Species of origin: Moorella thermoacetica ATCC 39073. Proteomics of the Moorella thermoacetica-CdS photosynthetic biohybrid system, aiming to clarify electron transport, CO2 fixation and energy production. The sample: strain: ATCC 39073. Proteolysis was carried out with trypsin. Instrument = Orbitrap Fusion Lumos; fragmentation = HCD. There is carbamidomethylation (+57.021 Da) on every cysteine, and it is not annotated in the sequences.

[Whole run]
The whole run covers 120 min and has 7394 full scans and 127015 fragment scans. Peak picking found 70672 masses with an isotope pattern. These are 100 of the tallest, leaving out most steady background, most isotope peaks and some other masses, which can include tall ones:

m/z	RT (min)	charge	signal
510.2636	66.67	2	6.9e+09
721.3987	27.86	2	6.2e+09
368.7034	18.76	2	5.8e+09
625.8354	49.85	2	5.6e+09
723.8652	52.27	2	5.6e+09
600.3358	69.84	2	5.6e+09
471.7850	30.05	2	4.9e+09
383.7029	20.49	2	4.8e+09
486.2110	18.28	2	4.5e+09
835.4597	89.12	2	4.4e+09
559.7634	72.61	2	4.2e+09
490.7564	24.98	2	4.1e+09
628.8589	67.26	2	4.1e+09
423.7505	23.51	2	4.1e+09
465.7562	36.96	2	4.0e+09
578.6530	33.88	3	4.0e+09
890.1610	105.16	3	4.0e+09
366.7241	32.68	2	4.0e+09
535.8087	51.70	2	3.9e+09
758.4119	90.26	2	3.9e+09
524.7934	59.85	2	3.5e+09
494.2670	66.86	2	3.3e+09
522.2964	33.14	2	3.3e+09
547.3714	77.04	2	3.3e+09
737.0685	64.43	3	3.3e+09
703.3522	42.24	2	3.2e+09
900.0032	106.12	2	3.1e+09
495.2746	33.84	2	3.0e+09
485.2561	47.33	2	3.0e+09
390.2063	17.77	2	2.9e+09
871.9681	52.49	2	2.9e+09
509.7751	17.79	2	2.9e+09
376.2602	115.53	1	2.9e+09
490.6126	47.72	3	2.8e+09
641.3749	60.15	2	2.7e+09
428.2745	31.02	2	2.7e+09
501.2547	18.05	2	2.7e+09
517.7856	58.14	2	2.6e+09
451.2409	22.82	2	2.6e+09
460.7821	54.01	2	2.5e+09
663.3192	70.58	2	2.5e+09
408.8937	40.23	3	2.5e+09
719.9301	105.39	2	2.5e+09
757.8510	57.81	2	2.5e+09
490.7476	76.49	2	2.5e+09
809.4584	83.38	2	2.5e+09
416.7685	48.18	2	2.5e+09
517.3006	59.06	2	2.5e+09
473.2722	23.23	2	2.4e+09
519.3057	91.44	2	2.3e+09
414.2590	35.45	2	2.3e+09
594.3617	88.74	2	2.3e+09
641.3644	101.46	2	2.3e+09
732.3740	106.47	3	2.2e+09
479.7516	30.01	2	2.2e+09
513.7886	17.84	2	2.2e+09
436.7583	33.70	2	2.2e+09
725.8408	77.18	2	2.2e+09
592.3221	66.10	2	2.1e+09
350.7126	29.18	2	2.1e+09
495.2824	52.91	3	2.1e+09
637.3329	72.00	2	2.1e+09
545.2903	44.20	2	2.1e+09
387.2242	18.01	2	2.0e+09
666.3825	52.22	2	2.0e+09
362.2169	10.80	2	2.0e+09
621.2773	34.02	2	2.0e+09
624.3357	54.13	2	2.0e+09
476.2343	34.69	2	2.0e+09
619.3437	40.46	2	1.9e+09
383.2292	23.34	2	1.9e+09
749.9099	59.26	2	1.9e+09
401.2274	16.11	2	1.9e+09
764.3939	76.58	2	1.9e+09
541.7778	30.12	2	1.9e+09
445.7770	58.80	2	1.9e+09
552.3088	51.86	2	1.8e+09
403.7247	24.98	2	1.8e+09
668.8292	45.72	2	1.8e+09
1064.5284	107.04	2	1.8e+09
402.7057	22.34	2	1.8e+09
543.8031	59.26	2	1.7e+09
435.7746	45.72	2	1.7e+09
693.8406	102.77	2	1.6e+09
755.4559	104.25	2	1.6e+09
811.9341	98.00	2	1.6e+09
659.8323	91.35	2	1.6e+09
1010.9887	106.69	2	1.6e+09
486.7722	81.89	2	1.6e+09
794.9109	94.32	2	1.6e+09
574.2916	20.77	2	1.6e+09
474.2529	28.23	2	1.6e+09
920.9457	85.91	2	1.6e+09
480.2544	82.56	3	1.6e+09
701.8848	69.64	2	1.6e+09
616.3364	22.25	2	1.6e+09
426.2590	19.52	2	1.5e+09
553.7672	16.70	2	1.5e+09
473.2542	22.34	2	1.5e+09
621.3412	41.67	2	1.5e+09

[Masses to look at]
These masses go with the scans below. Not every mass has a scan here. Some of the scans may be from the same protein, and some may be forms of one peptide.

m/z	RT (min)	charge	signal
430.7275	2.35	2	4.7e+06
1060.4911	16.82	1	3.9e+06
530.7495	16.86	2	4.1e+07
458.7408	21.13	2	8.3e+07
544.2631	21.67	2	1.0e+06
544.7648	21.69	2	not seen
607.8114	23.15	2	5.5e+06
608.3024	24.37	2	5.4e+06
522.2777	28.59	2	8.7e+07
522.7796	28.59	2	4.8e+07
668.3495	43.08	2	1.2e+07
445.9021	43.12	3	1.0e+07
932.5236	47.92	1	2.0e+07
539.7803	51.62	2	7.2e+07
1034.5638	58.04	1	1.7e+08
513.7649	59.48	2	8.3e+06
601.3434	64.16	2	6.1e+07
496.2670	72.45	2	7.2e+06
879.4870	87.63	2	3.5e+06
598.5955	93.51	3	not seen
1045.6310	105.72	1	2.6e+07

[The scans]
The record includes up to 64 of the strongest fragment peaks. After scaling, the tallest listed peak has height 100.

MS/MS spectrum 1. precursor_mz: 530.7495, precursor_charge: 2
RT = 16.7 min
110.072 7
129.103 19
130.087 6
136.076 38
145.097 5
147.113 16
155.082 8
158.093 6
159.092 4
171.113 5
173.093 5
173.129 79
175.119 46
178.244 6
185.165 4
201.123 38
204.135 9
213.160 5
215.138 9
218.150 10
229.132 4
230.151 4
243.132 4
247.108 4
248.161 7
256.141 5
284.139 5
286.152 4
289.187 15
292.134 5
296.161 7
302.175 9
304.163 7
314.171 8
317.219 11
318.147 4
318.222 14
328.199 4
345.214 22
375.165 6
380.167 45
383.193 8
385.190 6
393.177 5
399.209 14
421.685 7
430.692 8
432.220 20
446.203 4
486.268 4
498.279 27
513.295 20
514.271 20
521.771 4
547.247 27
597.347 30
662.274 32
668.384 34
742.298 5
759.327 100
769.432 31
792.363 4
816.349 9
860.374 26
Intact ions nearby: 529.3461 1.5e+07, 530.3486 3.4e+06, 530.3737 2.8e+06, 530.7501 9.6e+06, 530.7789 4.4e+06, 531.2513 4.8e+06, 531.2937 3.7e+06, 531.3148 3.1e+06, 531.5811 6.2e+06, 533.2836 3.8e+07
Likeliest peptide: SLTPDDQER, 99%
Annotated peaks:
ion	m/z
y6	759.327
a2	173.129
y1	175.119
y6^2+	380.167
b2	201.123
y5	662.274
y4	547.247
y7	860.374
y3	432.220
b3	302.175
int(LT)	215.138
y7^2+	430.692
y2	304.163
y7-18^2+	421.685
y1-17	158.093
y6-17	742.298
y2-18	286.152

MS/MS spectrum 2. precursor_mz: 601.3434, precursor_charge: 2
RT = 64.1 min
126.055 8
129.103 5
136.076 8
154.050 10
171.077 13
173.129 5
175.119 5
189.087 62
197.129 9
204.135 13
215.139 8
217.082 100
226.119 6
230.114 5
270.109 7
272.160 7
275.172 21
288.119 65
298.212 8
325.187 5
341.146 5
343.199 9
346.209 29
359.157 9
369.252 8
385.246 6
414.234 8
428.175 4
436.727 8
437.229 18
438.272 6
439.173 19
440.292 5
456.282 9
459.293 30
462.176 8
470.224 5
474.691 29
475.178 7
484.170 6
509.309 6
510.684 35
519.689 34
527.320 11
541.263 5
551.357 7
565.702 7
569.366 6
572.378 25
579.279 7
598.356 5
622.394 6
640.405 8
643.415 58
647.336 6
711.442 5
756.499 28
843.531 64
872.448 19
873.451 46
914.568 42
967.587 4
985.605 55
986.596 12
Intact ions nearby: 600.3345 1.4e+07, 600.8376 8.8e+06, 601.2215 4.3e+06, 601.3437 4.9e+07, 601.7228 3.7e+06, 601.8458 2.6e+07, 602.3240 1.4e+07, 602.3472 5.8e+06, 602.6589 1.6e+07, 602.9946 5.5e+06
Likeliest peptide: SEAASLAILAAGK, 99%
Annotated peaks:
ion	m/z
b2	217.082
b3	288.119
y9	843.531
a2	189.087
y7	643.415
y11	985.605
y10	914.568
y5	459.293
y4	346.209
y8	756.499
y6	572.378
y3	275.172
y2	204.135
b4	359.157
int(AASL)	343.199
int(AILA)	369.252
int(LAI)	298.212
b3-18	270.109
int(ASL)	272.160
int(SLAI)	385.246
y1-18	129.103
b6-18	541.263
b4-18	341.146
int(AAS)	230.114
b5-18	428.175
y11-18	967.587

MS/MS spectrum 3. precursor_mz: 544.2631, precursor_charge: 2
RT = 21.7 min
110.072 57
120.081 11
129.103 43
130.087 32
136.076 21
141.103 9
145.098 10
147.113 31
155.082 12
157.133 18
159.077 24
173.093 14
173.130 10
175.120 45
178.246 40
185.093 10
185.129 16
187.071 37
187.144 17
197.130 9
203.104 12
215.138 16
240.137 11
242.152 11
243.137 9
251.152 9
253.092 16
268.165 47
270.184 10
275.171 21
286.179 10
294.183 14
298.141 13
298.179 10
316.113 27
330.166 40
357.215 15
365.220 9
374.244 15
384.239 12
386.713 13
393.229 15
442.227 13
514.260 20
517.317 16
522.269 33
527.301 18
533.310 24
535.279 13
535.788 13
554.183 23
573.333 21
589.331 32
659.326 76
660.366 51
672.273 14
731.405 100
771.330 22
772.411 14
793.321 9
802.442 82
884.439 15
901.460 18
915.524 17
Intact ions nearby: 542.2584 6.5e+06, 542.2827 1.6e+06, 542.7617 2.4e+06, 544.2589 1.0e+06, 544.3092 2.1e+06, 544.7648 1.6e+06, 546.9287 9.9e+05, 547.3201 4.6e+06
Likeliest peptide: GEEIHEFAR, 99%
Annotated peaks:
ion	m/z
y5	659.326
imm. H	110.072
y1	175.120
y5^2+	330.166
b2	187.071
y4	522.269
b3	316.113
a2	159.077
y7	901.460
y7-17	884.439
y3	393.229
y6	772.411
y6^2+	386.713
y7-18^2+	442.227
imm. F	120.081
Likely also present: ATLAAASQVGAK (2+), giving y1 147.113, b2 173.093, y3 275.171, b3 286.179, b4 357.215, y4 374.244, y6 589.331, y7 660.366, y8 731.405, y9 802.442, y10 915.524

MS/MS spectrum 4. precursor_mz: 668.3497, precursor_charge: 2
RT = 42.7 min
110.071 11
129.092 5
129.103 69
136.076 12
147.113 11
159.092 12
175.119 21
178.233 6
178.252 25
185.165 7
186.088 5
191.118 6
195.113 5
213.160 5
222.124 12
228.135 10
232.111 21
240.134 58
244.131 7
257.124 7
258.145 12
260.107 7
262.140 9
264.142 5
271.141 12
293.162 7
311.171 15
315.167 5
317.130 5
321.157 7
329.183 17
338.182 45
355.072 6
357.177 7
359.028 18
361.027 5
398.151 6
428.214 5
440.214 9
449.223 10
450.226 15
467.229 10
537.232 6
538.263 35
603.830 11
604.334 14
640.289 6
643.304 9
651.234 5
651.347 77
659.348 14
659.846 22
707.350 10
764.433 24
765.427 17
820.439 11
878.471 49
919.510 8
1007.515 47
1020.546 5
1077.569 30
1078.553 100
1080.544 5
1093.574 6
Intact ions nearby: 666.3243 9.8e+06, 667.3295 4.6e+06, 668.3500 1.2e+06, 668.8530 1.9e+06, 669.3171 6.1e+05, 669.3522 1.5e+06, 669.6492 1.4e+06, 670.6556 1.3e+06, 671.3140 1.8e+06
Likeliest peptide: EKAENILAEYR, 99%
Annotated peaks:
ion	m/z
y9	1078.553
y5	651.347
b2-18	240.134
y7	878.471
y8	1007.515
y2	338.182
y4	538.263
y6	764.433
precursor-18^2+ 13C	659.846
y1	175.119
b3	329.183
b3-18	311.171
precursor-18^2+	659.348
y10^2+ 13C	604.334
imm. Y	136.076
b2	258.145
y10^2+	603.830
y3	467.229
int(NI)	228.135
b4-18	440.214
int(ENI)	357.177
y2-17	321.157
int(AENI)	428.214

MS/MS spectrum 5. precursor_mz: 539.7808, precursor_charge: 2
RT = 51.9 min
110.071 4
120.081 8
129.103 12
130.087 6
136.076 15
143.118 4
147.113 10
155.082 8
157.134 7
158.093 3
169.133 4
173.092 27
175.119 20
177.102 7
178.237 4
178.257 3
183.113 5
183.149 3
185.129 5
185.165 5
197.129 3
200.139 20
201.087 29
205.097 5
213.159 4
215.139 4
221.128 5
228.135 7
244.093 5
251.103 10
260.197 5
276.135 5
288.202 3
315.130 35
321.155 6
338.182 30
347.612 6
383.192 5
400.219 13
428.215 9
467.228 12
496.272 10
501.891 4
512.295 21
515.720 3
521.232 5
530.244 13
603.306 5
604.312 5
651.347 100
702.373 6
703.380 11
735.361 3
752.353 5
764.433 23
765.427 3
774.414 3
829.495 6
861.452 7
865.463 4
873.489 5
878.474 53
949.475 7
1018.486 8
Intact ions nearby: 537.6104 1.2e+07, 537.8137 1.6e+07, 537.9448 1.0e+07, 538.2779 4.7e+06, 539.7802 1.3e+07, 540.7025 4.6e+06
Compared with scan 4, the neutral mass is about 257.14 Da lighter. Recurring here: scan 4's y1, y2, y3, y5, y6 and y7.
Likeliest peptide: AENILAEYR, 99%
Annotated peaks:
ion	m/z
y5	651.347
y7	878.474
b3	315.130
y2	338.182
b2	201.087
a2	173.092
y6	764.433
int(NI-28)	200.139
y1	175.119
imm. Y	136.076
a4	400.219
y3	467.228
b4	428.215
y7-17	861.452
int(NI)	228.135
int(LA-28)	157.134
y2-17	321.155
int(LA)	185.129
y4-17	521.232
int(EN)	244.093
y1-17	158.093

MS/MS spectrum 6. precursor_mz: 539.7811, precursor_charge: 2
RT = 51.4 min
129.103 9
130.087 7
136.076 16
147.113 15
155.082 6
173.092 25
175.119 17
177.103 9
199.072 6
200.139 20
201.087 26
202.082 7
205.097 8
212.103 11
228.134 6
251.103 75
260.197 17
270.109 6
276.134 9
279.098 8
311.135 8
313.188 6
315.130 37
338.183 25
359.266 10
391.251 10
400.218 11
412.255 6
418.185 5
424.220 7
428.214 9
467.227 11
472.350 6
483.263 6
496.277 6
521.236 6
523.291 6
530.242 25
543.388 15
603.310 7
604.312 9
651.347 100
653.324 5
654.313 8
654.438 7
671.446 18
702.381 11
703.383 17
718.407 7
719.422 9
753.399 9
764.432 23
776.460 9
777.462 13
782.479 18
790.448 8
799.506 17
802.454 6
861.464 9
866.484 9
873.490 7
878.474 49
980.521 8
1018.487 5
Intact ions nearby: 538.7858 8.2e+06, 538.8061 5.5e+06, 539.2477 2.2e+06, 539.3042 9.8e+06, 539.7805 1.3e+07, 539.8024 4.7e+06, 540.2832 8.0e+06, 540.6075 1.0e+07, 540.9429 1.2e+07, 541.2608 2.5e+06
Same precursor as scan 5 and at about the same time. Shared peaks include that scan's b3, b4, y1, y2, y3, y5, y6 and y7.
Likeliest peptide: AENILAEYR, 99%
Annotated peaks:
ion	m/z
y5	651.347
y7	878.474
b3	315.130
b2	201.087
a2	173.092
y2	338.183
y6	764.432
y1	175.119
imm. Y	136.076
a4	400.218
y3	467.227
b4	428.214
b5-18	523.291
int(NILA)	412.255
y4-17	521.236
Likely also present: DYQQALVIK (2+), giving y1 147.113, y2 260.197, b2 279.098, y3 359.266, y4 472.350, y5 543.388, y6 671.446, y7 799.506

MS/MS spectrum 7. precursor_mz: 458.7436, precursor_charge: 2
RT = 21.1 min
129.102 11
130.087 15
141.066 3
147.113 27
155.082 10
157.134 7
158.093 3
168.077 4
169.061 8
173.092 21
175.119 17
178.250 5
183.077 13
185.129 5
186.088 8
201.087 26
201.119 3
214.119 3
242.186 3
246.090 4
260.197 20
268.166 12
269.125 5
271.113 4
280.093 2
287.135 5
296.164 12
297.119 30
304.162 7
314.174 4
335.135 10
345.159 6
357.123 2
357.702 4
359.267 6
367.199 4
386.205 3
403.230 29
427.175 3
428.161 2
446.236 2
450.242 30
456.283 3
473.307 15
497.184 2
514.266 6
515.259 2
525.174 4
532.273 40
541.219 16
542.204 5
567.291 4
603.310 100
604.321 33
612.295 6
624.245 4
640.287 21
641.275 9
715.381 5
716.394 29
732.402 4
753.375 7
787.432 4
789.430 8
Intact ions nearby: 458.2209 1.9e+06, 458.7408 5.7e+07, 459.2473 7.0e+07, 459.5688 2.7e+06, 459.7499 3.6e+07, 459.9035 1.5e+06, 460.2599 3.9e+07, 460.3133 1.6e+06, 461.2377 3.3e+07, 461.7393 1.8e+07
Likeliest peptide: EAIAEVER, 45% / EALAEVER, 45%
Leucine and isoleucine cannot be told apart here.
Annotated peaks for the leading candidate:
ion	m/z
y5	603.310
y4	532.273
y3	403.230
y6	716.394
b2	201.087
a2	173.092
y1	175.119
b2-18	183.077
b3-18	296.164
y2	304.162
int(AI-28)	157.134
y4-18	514.266
int(AI)	185.129
y2-17	287.135
b3	314.174
y7	787.432
b4-18	367.199
y3-17	386.205
y1-17	158.093

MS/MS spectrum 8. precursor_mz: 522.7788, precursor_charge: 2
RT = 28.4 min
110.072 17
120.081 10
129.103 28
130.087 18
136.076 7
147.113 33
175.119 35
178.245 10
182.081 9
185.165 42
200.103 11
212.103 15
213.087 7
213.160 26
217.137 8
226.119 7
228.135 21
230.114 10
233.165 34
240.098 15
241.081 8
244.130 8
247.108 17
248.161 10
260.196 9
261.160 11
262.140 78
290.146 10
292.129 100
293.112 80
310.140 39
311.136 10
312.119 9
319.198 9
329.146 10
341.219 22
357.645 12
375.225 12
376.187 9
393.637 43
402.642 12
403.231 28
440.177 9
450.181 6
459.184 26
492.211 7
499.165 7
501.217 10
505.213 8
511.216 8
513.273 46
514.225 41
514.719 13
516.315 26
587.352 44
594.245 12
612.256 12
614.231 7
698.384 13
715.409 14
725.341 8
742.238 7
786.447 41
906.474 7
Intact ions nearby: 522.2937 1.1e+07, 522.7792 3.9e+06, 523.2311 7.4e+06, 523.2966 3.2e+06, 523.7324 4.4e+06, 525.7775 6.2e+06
Likeliest peptide: QEAQAILDR selected as M+1, 99%
Annotated peaks:
ion	m/z
precursor-18^2+	513.273
y5	587.352
y7	786.447
y1	175.119
y3	403.231
y4	516.315
b2-18	240.098
y6	715.409
y6-17	698.384
b3	329.146
a2	230.114
y2	290.146
b3-18	311.136
b4-17	440.177
b3-17	312.119
b5-17	511.216
b2-17	241.081

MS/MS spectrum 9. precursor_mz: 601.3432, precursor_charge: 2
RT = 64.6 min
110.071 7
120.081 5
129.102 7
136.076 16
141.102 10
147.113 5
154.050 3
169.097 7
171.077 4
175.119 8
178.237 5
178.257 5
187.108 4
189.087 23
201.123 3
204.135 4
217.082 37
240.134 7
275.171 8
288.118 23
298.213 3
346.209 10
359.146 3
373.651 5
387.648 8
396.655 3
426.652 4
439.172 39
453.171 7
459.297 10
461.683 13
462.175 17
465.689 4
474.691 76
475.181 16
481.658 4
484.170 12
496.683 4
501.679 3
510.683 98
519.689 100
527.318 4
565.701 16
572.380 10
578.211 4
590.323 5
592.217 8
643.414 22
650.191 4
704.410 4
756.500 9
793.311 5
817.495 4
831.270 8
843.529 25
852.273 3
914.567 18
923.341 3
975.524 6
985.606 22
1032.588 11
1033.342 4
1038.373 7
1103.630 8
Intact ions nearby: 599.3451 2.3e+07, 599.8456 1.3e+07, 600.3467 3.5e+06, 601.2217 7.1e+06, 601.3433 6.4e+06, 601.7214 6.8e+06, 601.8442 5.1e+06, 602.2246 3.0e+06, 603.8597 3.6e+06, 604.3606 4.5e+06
The same precursor as scan 2 and at about the same time. Shared peaks include scan 2's y4, y5, y6, y7, y8, y9, y10 and y11.
Likeliest peptide: SEAASLAILAAGK, 99%
Annotated peaks:
ion	m/z
b2	217.082
y9	843.529
a2	189.087
b3	288.118
y11	985.606
y7	643.414
y10	914.567
y5	459.297
y6	572.380
y4	346.209
y8	756.500
y3	275.171
y1-18	129.102
y1	147.113
y2	204.135
y2-17	187.108
int(LAI)	298.213

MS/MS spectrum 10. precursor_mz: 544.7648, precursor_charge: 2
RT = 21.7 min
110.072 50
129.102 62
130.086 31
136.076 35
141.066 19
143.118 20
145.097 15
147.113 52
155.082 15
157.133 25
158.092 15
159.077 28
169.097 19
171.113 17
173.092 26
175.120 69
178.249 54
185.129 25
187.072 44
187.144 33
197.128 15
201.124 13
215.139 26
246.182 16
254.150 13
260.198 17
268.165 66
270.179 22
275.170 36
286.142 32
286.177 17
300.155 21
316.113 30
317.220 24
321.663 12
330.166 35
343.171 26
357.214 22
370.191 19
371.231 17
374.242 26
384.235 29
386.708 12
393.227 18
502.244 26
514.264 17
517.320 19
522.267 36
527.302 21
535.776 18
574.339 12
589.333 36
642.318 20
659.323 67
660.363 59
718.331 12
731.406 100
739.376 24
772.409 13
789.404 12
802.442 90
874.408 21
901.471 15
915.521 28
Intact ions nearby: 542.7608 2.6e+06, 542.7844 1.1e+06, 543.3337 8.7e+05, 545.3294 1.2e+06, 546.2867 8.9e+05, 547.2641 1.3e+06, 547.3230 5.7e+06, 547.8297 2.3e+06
Likeliest peptide: GEEIHEFAR selected as M+1, 99%
Annotated peaks:
ion	m/z
y1	175.120
y5	659.323
imm. H	110.072
b2	187.072
y4	522.267
y5^2+	330.166
b3	316.113
a2	159.077
y3	393.227
y1-17	158.092
y6	772.409
y6^2+	386.708

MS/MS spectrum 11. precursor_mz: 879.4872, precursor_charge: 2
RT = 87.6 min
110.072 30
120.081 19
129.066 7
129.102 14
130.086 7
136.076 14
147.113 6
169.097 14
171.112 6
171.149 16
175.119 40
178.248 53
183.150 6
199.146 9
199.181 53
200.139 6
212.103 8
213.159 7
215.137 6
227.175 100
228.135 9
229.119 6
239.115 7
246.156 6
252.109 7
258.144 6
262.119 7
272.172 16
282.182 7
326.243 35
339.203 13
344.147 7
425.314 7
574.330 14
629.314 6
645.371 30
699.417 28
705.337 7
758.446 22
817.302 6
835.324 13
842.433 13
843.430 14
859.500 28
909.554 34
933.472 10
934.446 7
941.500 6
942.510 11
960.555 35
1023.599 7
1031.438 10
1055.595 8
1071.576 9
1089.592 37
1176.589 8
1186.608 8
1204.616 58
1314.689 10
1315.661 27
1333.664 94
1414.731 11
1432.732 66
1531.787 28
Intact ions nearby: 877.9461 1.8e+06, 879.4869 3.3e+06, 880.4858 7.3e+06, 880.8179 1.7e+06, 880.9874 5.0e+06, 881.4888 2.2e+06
Likeliest peptide: ILVVEDETTLANTLAR, 99%
Annotated peaks:
ion	m/z
b2	227.175
y12	1333.664
y13	1432.732
y11	1204.616
a2	199.181
y1	175.119
y10	1089.592
y9	960.555
b3	326.243
y6	645.371
y14	1531.787
y8	859.500
y12-18	1315.661
y7	758.446
int(VV-28)	171.149
y5	574.330
y13-18	1414.731
int(VV)	199.146
y10-18	1071.576
y11-18	1186.608
int(LV)	213.159
int(VED)	344.147
b4	425.314
int(VE)	229.119
y2	246.156
int(TL)	215.137

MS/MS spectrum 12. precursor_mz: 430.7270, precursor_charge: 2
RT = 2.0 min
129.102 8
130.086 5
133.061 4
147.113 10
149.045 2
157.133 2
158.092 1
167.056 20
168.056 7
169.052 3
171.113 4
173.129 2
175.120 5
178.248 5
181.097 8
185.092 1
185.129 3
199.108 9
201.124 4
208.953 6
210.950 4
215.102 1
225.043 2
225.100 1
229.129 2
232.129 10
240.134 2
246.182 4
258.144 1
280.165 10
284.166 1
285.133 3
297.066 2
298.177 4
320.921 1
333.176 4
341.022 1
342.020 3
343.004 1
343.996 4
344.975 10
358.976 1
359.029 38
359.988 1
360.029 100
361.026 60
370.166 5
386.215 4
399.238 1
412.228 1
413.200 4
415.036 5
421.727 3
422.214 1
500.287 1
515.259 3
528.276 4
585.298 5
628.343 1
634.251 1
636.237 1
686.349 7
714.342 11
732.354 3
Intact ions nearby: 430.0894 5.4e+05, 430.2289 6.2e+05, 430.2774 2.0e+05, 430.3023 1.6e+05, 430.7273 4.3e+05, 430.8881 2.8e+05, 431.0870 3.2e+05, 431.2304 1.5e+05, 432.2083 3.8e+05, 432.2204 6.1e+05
Likeliest peptide: REIEGEK, 85% / other, 15%
Annotated peaks:
ion	m/z
b6	714.342
y1	147.113
y1-18	129.102
a6	686.349
y1-17	130.086
b5	585.298
b4	528.276
y3	333.176
precursor-18^2+	421.727
precursor-17^2+	422.214
y2-18	258.144
b3	399.238

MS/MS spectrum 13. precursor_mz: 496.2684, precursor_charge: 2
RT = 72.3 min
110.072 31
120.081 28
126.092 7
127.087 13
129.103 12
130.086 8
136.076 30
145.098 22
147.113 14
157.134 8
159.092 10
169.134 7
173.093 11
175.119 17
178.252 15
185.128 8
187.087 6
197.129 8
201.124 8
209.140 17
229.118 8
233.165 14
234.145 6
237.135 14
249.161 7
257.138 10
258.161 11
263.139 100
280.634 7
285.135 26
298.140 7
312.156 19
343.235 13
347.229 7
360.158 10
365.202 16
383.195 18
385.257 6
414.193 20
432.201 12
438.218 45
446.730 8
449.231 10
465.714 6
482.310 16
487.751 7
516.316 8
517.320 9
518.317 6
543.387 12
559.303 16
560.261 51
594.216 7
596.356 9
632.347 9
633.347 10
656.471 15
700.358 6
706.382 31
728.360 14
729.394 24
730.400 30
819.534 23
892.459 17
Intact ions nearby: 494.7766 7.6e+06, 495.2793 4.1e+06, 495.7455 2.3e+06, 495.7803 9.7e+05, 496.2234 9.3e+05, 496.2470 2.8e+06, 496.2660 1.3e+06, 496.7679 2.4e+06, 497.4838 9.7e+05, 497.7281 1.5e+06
Likeliest peptide: VWDIMISK, 99%
Annotated peaks:
ion	m/z
y7-17^2+	438.218
y6	706.382
y7	892.459
y1	147.113
y1-18	129.103
a2	258.161
imm. W	159.092
y7^2+	446.730
y1-17	130.086
y3	347.229
precursor-17^2+	487.751
y2	234.145

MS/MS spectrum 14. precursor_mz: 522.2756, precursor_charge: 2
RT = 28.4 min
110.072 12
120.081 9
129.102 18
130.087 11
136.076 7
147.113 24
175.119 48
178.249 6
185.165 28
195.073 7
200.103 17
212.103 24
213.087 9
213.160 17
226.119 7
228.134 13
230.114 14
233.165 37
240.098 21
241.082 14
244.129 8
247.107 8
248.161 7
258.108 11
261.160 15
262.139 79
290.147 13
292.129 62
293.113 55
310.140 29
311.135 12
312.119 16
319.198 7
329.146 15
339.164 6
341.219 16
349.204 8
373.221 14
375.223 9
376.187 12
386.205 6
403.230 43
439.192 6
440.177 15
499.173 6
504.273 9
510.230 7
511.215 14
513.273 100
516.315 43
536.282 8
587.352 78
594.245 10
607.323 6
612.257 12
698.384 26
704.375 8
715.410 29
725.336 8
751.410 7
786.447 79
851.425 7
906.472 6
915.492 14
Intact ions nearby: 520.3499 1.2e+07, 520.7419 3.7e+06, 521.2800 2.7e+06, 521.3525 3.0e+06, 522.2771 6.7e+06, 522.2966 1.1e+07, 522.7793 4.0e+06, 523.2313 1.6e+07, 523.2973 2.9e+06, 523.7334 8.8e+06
Likeliest peptide: QEAQAILDR, 90%
Annotated peaks:
ion	m/z
precursor-18^2+	513.273
y7	786.447
y5	587.352
y1	175.119
y3	403.230
y4	516.315
y6	715.410
y6-17	698.384
b2-18	240.098
int(AQ)	200.103
b3-17	312.119
b3	329.146
b4-17	440.177
a2	230.114
b2-17	241.082
b5-17	511.215
y8	915.492
y2	290.147
b3-18	311.135
b2	258.108
y6-18^2+	349.204
b5-18	510.230
b8-18	851.425
y3-17	386.205
b4-18	439.192

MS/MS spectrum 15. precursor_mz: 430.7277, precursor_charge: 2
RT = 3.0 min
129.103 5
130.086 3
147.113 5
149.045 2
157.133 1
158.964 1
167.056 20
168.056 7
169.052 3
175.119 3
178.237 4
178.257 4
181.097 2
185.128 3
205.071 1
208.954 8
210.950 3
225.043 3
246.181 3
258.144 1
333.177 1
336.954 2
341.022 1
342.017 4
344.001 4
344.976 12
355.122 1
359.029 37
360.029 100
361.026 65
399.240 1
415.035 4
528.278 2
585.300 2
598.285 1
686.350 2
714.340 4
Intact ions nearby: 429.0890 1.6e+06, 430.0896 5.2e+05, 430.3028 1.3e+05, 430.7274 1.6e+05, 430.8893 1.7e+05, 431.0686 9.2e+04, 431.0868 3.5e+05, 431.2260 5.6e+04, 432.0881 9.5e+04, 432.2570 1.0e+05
Same precursor as scan 12. Recurring here: that scan's b4, b5, b6, y1 and y3.
Likeliest peptide: REIEGEK, 90%
Annotated peaks:
ion	m/z
y1	147.113
y1-18	129.103
b6	714.340
y1-17	130.086
a6	686.350
b4	528.278
b5	585.300
y2-18	258.144
y3	333.177

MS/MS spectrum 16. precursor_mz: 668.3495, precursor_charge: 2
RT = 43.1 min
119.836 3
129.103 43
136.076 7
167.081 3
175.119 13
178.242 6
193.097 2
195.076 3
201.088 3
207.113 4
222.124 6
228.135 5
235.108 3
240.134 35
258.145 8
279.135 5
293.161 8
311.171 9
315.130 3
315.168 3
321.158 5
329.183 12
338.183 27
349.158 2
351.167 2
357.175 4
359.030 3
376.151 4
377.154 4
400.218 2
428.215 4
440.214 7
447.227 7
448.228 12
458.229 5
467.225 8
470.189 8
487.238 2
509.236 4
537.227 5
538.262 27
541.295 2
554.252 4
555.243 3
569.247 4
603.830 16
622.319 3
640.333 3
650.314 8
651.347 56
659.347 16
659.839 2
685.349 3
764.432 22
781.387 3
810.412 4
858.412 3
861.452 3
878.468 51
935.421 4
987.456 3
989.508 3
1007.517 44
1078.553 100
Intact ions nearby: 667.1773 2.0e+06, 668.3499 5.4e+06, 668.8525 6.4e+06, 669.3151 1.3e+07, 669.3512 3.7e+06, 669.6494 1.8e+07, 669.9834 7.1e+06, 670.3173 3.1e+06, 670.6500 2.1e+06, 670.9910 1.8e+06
The same precursor as scan 4 and at about the same time. Recurring here: scan 4's y3, y4, y5, y6, y7, y8, y9 and y10^2+.
Likeliest peptide: EKAENILAEYR, 99%
Annotated peaks:
ion	m/z
y9	1078.553
y5	651.347
y7	878.468
y8	1007.517
b2-18	240.134
y4	538.262
y2	338.183
y6	764.432
precursor-18^2+	659.347
y10^2+	603.830
y1	175.119
b3	329.183
b3-18	311.171
b2	258.145
y3	467.225
imm. Y	136.076
b4-18	440.214
int(NI)	228.135
b4	458.229
y2-17	321.158
int(ENI)	357.175
b5-18	554.252
int(AENI)	428.215
y7-17	861.452
int(AE)	201.088
y8-18	989.508
b5-17	555.243
int(AEN)	315.130
b6	685.349
precursor-17^2+	659.839

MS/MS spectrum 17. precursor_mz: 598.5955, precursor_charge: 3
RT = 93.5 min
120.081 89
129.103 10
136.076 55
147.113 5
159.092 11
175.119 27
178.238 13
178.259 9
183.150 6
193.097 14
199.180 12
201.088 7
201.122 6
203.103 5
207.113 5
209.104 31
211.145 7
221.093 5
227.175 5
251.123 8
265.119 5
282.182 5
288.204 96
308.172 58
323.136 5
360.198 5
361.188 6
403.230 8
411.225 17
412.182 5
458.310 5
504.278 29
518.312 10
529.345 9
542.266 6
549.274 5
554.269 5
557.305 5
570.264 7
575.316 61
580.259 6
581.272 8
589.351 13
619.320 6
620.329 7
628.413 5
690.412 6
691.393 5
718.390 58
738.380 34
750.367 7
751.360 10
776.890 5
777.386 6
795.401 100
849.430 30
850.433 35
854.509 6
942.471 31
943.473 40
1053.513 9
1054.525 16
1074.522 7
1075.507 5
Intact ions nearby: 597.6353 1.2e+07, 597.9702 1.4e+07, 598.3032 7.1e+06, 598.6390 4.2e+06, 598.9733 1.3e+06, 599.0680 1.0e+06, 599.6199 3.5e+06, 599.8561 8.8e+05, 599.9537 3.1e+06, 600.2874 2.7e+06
Likeliest peptide: unidentified

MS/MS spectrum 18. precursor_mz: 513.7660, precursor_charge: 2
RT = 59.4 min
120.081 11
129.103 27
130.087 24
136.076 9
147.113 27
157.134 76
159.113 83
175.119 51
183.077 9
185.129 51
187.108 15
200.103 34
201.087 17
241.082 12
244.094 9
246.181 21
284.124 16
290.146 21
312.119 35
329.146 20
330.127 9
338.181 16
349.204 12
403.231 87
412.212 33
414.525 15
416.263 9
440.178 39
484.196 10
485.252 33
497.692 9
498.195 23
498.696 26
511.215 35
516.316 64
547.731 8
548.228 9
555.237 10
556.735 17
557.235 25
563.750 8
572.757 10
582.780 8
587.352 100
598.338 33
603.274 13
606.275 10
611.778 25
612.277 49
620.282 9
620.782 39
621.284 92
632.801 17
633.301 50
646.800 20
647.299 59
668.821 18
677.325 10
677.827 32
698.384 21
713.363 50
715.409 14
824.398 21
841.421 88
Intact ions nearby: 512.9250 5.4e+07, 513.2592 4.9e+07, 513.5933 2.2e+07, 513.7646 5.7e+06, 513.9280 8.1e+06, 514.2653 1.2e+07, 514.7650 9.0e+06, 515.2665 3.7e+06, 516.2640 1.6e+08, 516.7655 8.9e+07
Relative to scan 14, the neutral mass is about 17.02 Da lighter. Shared peaks include scan 14's y1, y2, y3, y4, y5 and y6. Shifted by that mass: that scan's b2 to 241.082, b3 to 312.119.
Likeliest peptide: (pyro)-QEAQAILDR, 99%
Annotated peaks:
ion	m/z
y5	587.352
y3	403.231
y4	516.316
y1	175.119
b4	440.178
b3	312.119
b5	511.215
y6-17	698.384
y2	290.146
int(EAQ)	329.146
a3	284.124
y6	715.409
b2	241.082
y6-18^2+	349.204

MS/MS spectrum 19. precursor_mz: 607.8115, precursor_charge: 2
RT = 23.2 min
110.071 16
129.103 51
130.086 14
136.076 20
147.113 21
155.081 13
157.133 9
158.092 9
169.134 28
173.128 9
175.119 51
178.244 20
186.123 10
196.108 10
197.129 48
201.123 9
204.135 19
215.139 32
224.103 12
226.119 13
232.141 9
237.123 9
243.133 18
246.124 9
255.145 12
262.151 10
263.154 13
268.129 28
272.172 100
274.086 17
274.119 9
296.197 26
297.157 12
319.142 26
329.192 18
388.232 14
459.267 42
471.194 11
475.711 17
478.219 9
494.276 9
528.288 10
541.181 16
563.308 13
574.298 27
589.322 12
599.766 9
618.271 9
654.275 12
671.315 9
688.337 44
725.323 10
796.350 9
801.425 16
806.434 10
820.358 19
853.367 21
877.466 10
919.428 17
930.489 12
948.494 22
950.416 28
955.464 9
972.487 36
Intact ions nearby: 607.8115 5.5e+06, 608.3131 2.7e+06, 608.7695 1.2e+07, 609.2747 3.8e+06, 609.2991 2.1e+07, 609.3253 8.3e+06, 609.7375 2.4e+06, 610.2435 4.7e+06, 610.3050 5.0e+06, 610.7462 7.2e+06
Likeliest peptide: IEGNLNDAAAAR, 99%
Annotated peaks:
ion	m/z
y1	175.119
y7	688.337
y5	459.267
y10	972.487
a2	215.139
y6	574.298
b2	243.133
y8	801.425
y4	388.232
y10-17	955.464
y7-17	671.315
y1-17	158.092

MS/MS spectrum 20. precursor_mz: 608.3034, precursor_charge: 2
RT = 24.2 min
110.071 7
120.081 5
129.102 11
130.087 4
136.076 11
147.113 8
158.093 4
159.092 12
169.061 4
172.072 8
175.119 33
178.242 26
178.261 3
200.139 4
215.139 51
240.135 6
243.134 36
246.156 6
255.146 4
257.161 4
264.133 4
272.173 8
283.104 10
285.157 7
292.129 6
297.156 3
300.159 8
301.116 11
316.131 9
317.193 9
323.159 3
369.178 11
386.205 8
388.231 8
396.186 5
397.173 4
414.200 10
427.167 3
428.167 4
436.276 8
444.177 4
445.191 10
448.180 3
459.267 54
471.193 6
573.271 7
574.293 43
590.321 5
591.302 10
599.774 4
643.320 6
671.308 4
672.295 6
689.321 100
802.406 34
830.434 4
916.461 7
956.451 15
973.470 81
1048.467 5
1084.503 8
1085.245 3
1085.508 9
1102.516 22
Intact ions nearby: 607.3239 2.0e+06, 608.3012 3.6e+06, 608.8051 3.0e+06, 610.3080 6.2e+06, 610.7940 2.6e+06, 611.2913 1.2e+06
Compared with scan 19, the neutral mass is about 0.98 Da heavier. Shared peaks include scan 19's b2, y1, y4, y5 and y6. Moved by the same mass: that scan's y7 to 689.321, y8 to 802.406, y10 to 973.470.
Likeliest peptide: IEGNLN(deam)DAAAAR, 99%
Annotated peaks:
ion	m/z
y7	689.321
y10	973.470
y5	459.267
a2	215.139
y6	574.293
b2	243.134
y8	802.406
y1	175.119
y11	1102.516
y10-17	956.451
int(EGN)	301.116
int(EGN-18)	283.104
b4	414.200
y11-18 13C	1085.508
y3	317.193
b3	300.159
y11-18	1084.503
a4	386.205
int(GN)	172.072
y4	388.231
int(GNL)	285.157
y7-17	672.295
y2	246.156
b4-18	396.186
y1-17	158.093
y7-18	671.308
b4-17	397.173

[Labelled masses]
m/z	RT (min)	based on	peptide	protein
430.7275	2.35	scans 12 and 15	REIEGEK	atpF
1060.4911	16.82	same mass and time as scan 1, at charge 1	SLTPDDQER	atpF
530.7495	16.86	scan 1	SLTPDDQER	atpF
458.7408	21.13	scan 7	EAIAEVER (I or L uncertain)	atpF
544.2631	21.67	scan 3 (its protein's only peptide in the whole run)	GEEIHEFAR	Metal dependent phosphohydrolase (Q2RG89) (rests on one peptide)
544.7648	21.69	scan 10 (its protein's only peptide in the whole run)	GEEIHEFAR selected as M+1	Metal dependent phosphohydrolase (Q2RG89) (rests on one peptide)
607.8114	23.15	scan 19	IEGNLNDAAAAR	atpF
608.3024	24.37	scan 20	IEGNLN(deam)DAAAAR	atpF
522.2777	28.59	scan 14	QEAQAILDR	atpF
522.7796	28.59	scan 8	QEAQAILDR selected as M+1	atpF
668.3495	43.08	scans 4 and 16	EKAENILAEYR	atpF
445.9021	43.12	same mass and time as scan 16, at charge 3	EKAENILAEYR	atpF
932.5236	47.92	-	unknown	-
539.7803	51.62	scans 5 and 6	AENILAEYR	atpF
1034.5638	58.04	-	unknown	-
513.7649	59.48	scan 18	(pyro)-QEAQAILDR	atpF
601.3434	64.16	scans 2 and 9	SEAASLAILAAGK	atpF
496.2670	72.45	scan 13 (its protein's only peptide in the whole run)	VWDIMISK	3-oxoacyl-[acyl-carrier-protein] reductase (Q2RJ17) (rests on one peptide)
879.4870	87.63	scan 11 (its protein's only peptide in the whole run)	ILVVEDETTLANTLAR	Stage 0 sporulation protein A homolog (Q2RIF1) (rests on one peptide)
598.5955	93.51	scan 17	unknown	-
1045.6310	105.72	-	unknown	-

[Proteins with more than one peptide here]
- Scans 1, 2, 4, 5, 6, 7, 8, 9, 12, 14, 15, 16, 18, 19 and 20: 8 peptides of ATP synthase subunit b (atpF, Q2RFX5). These scans cover residues 48-70, 78-86, 115-121, 130-142, 147-155 and 159-166 of its 168 residues.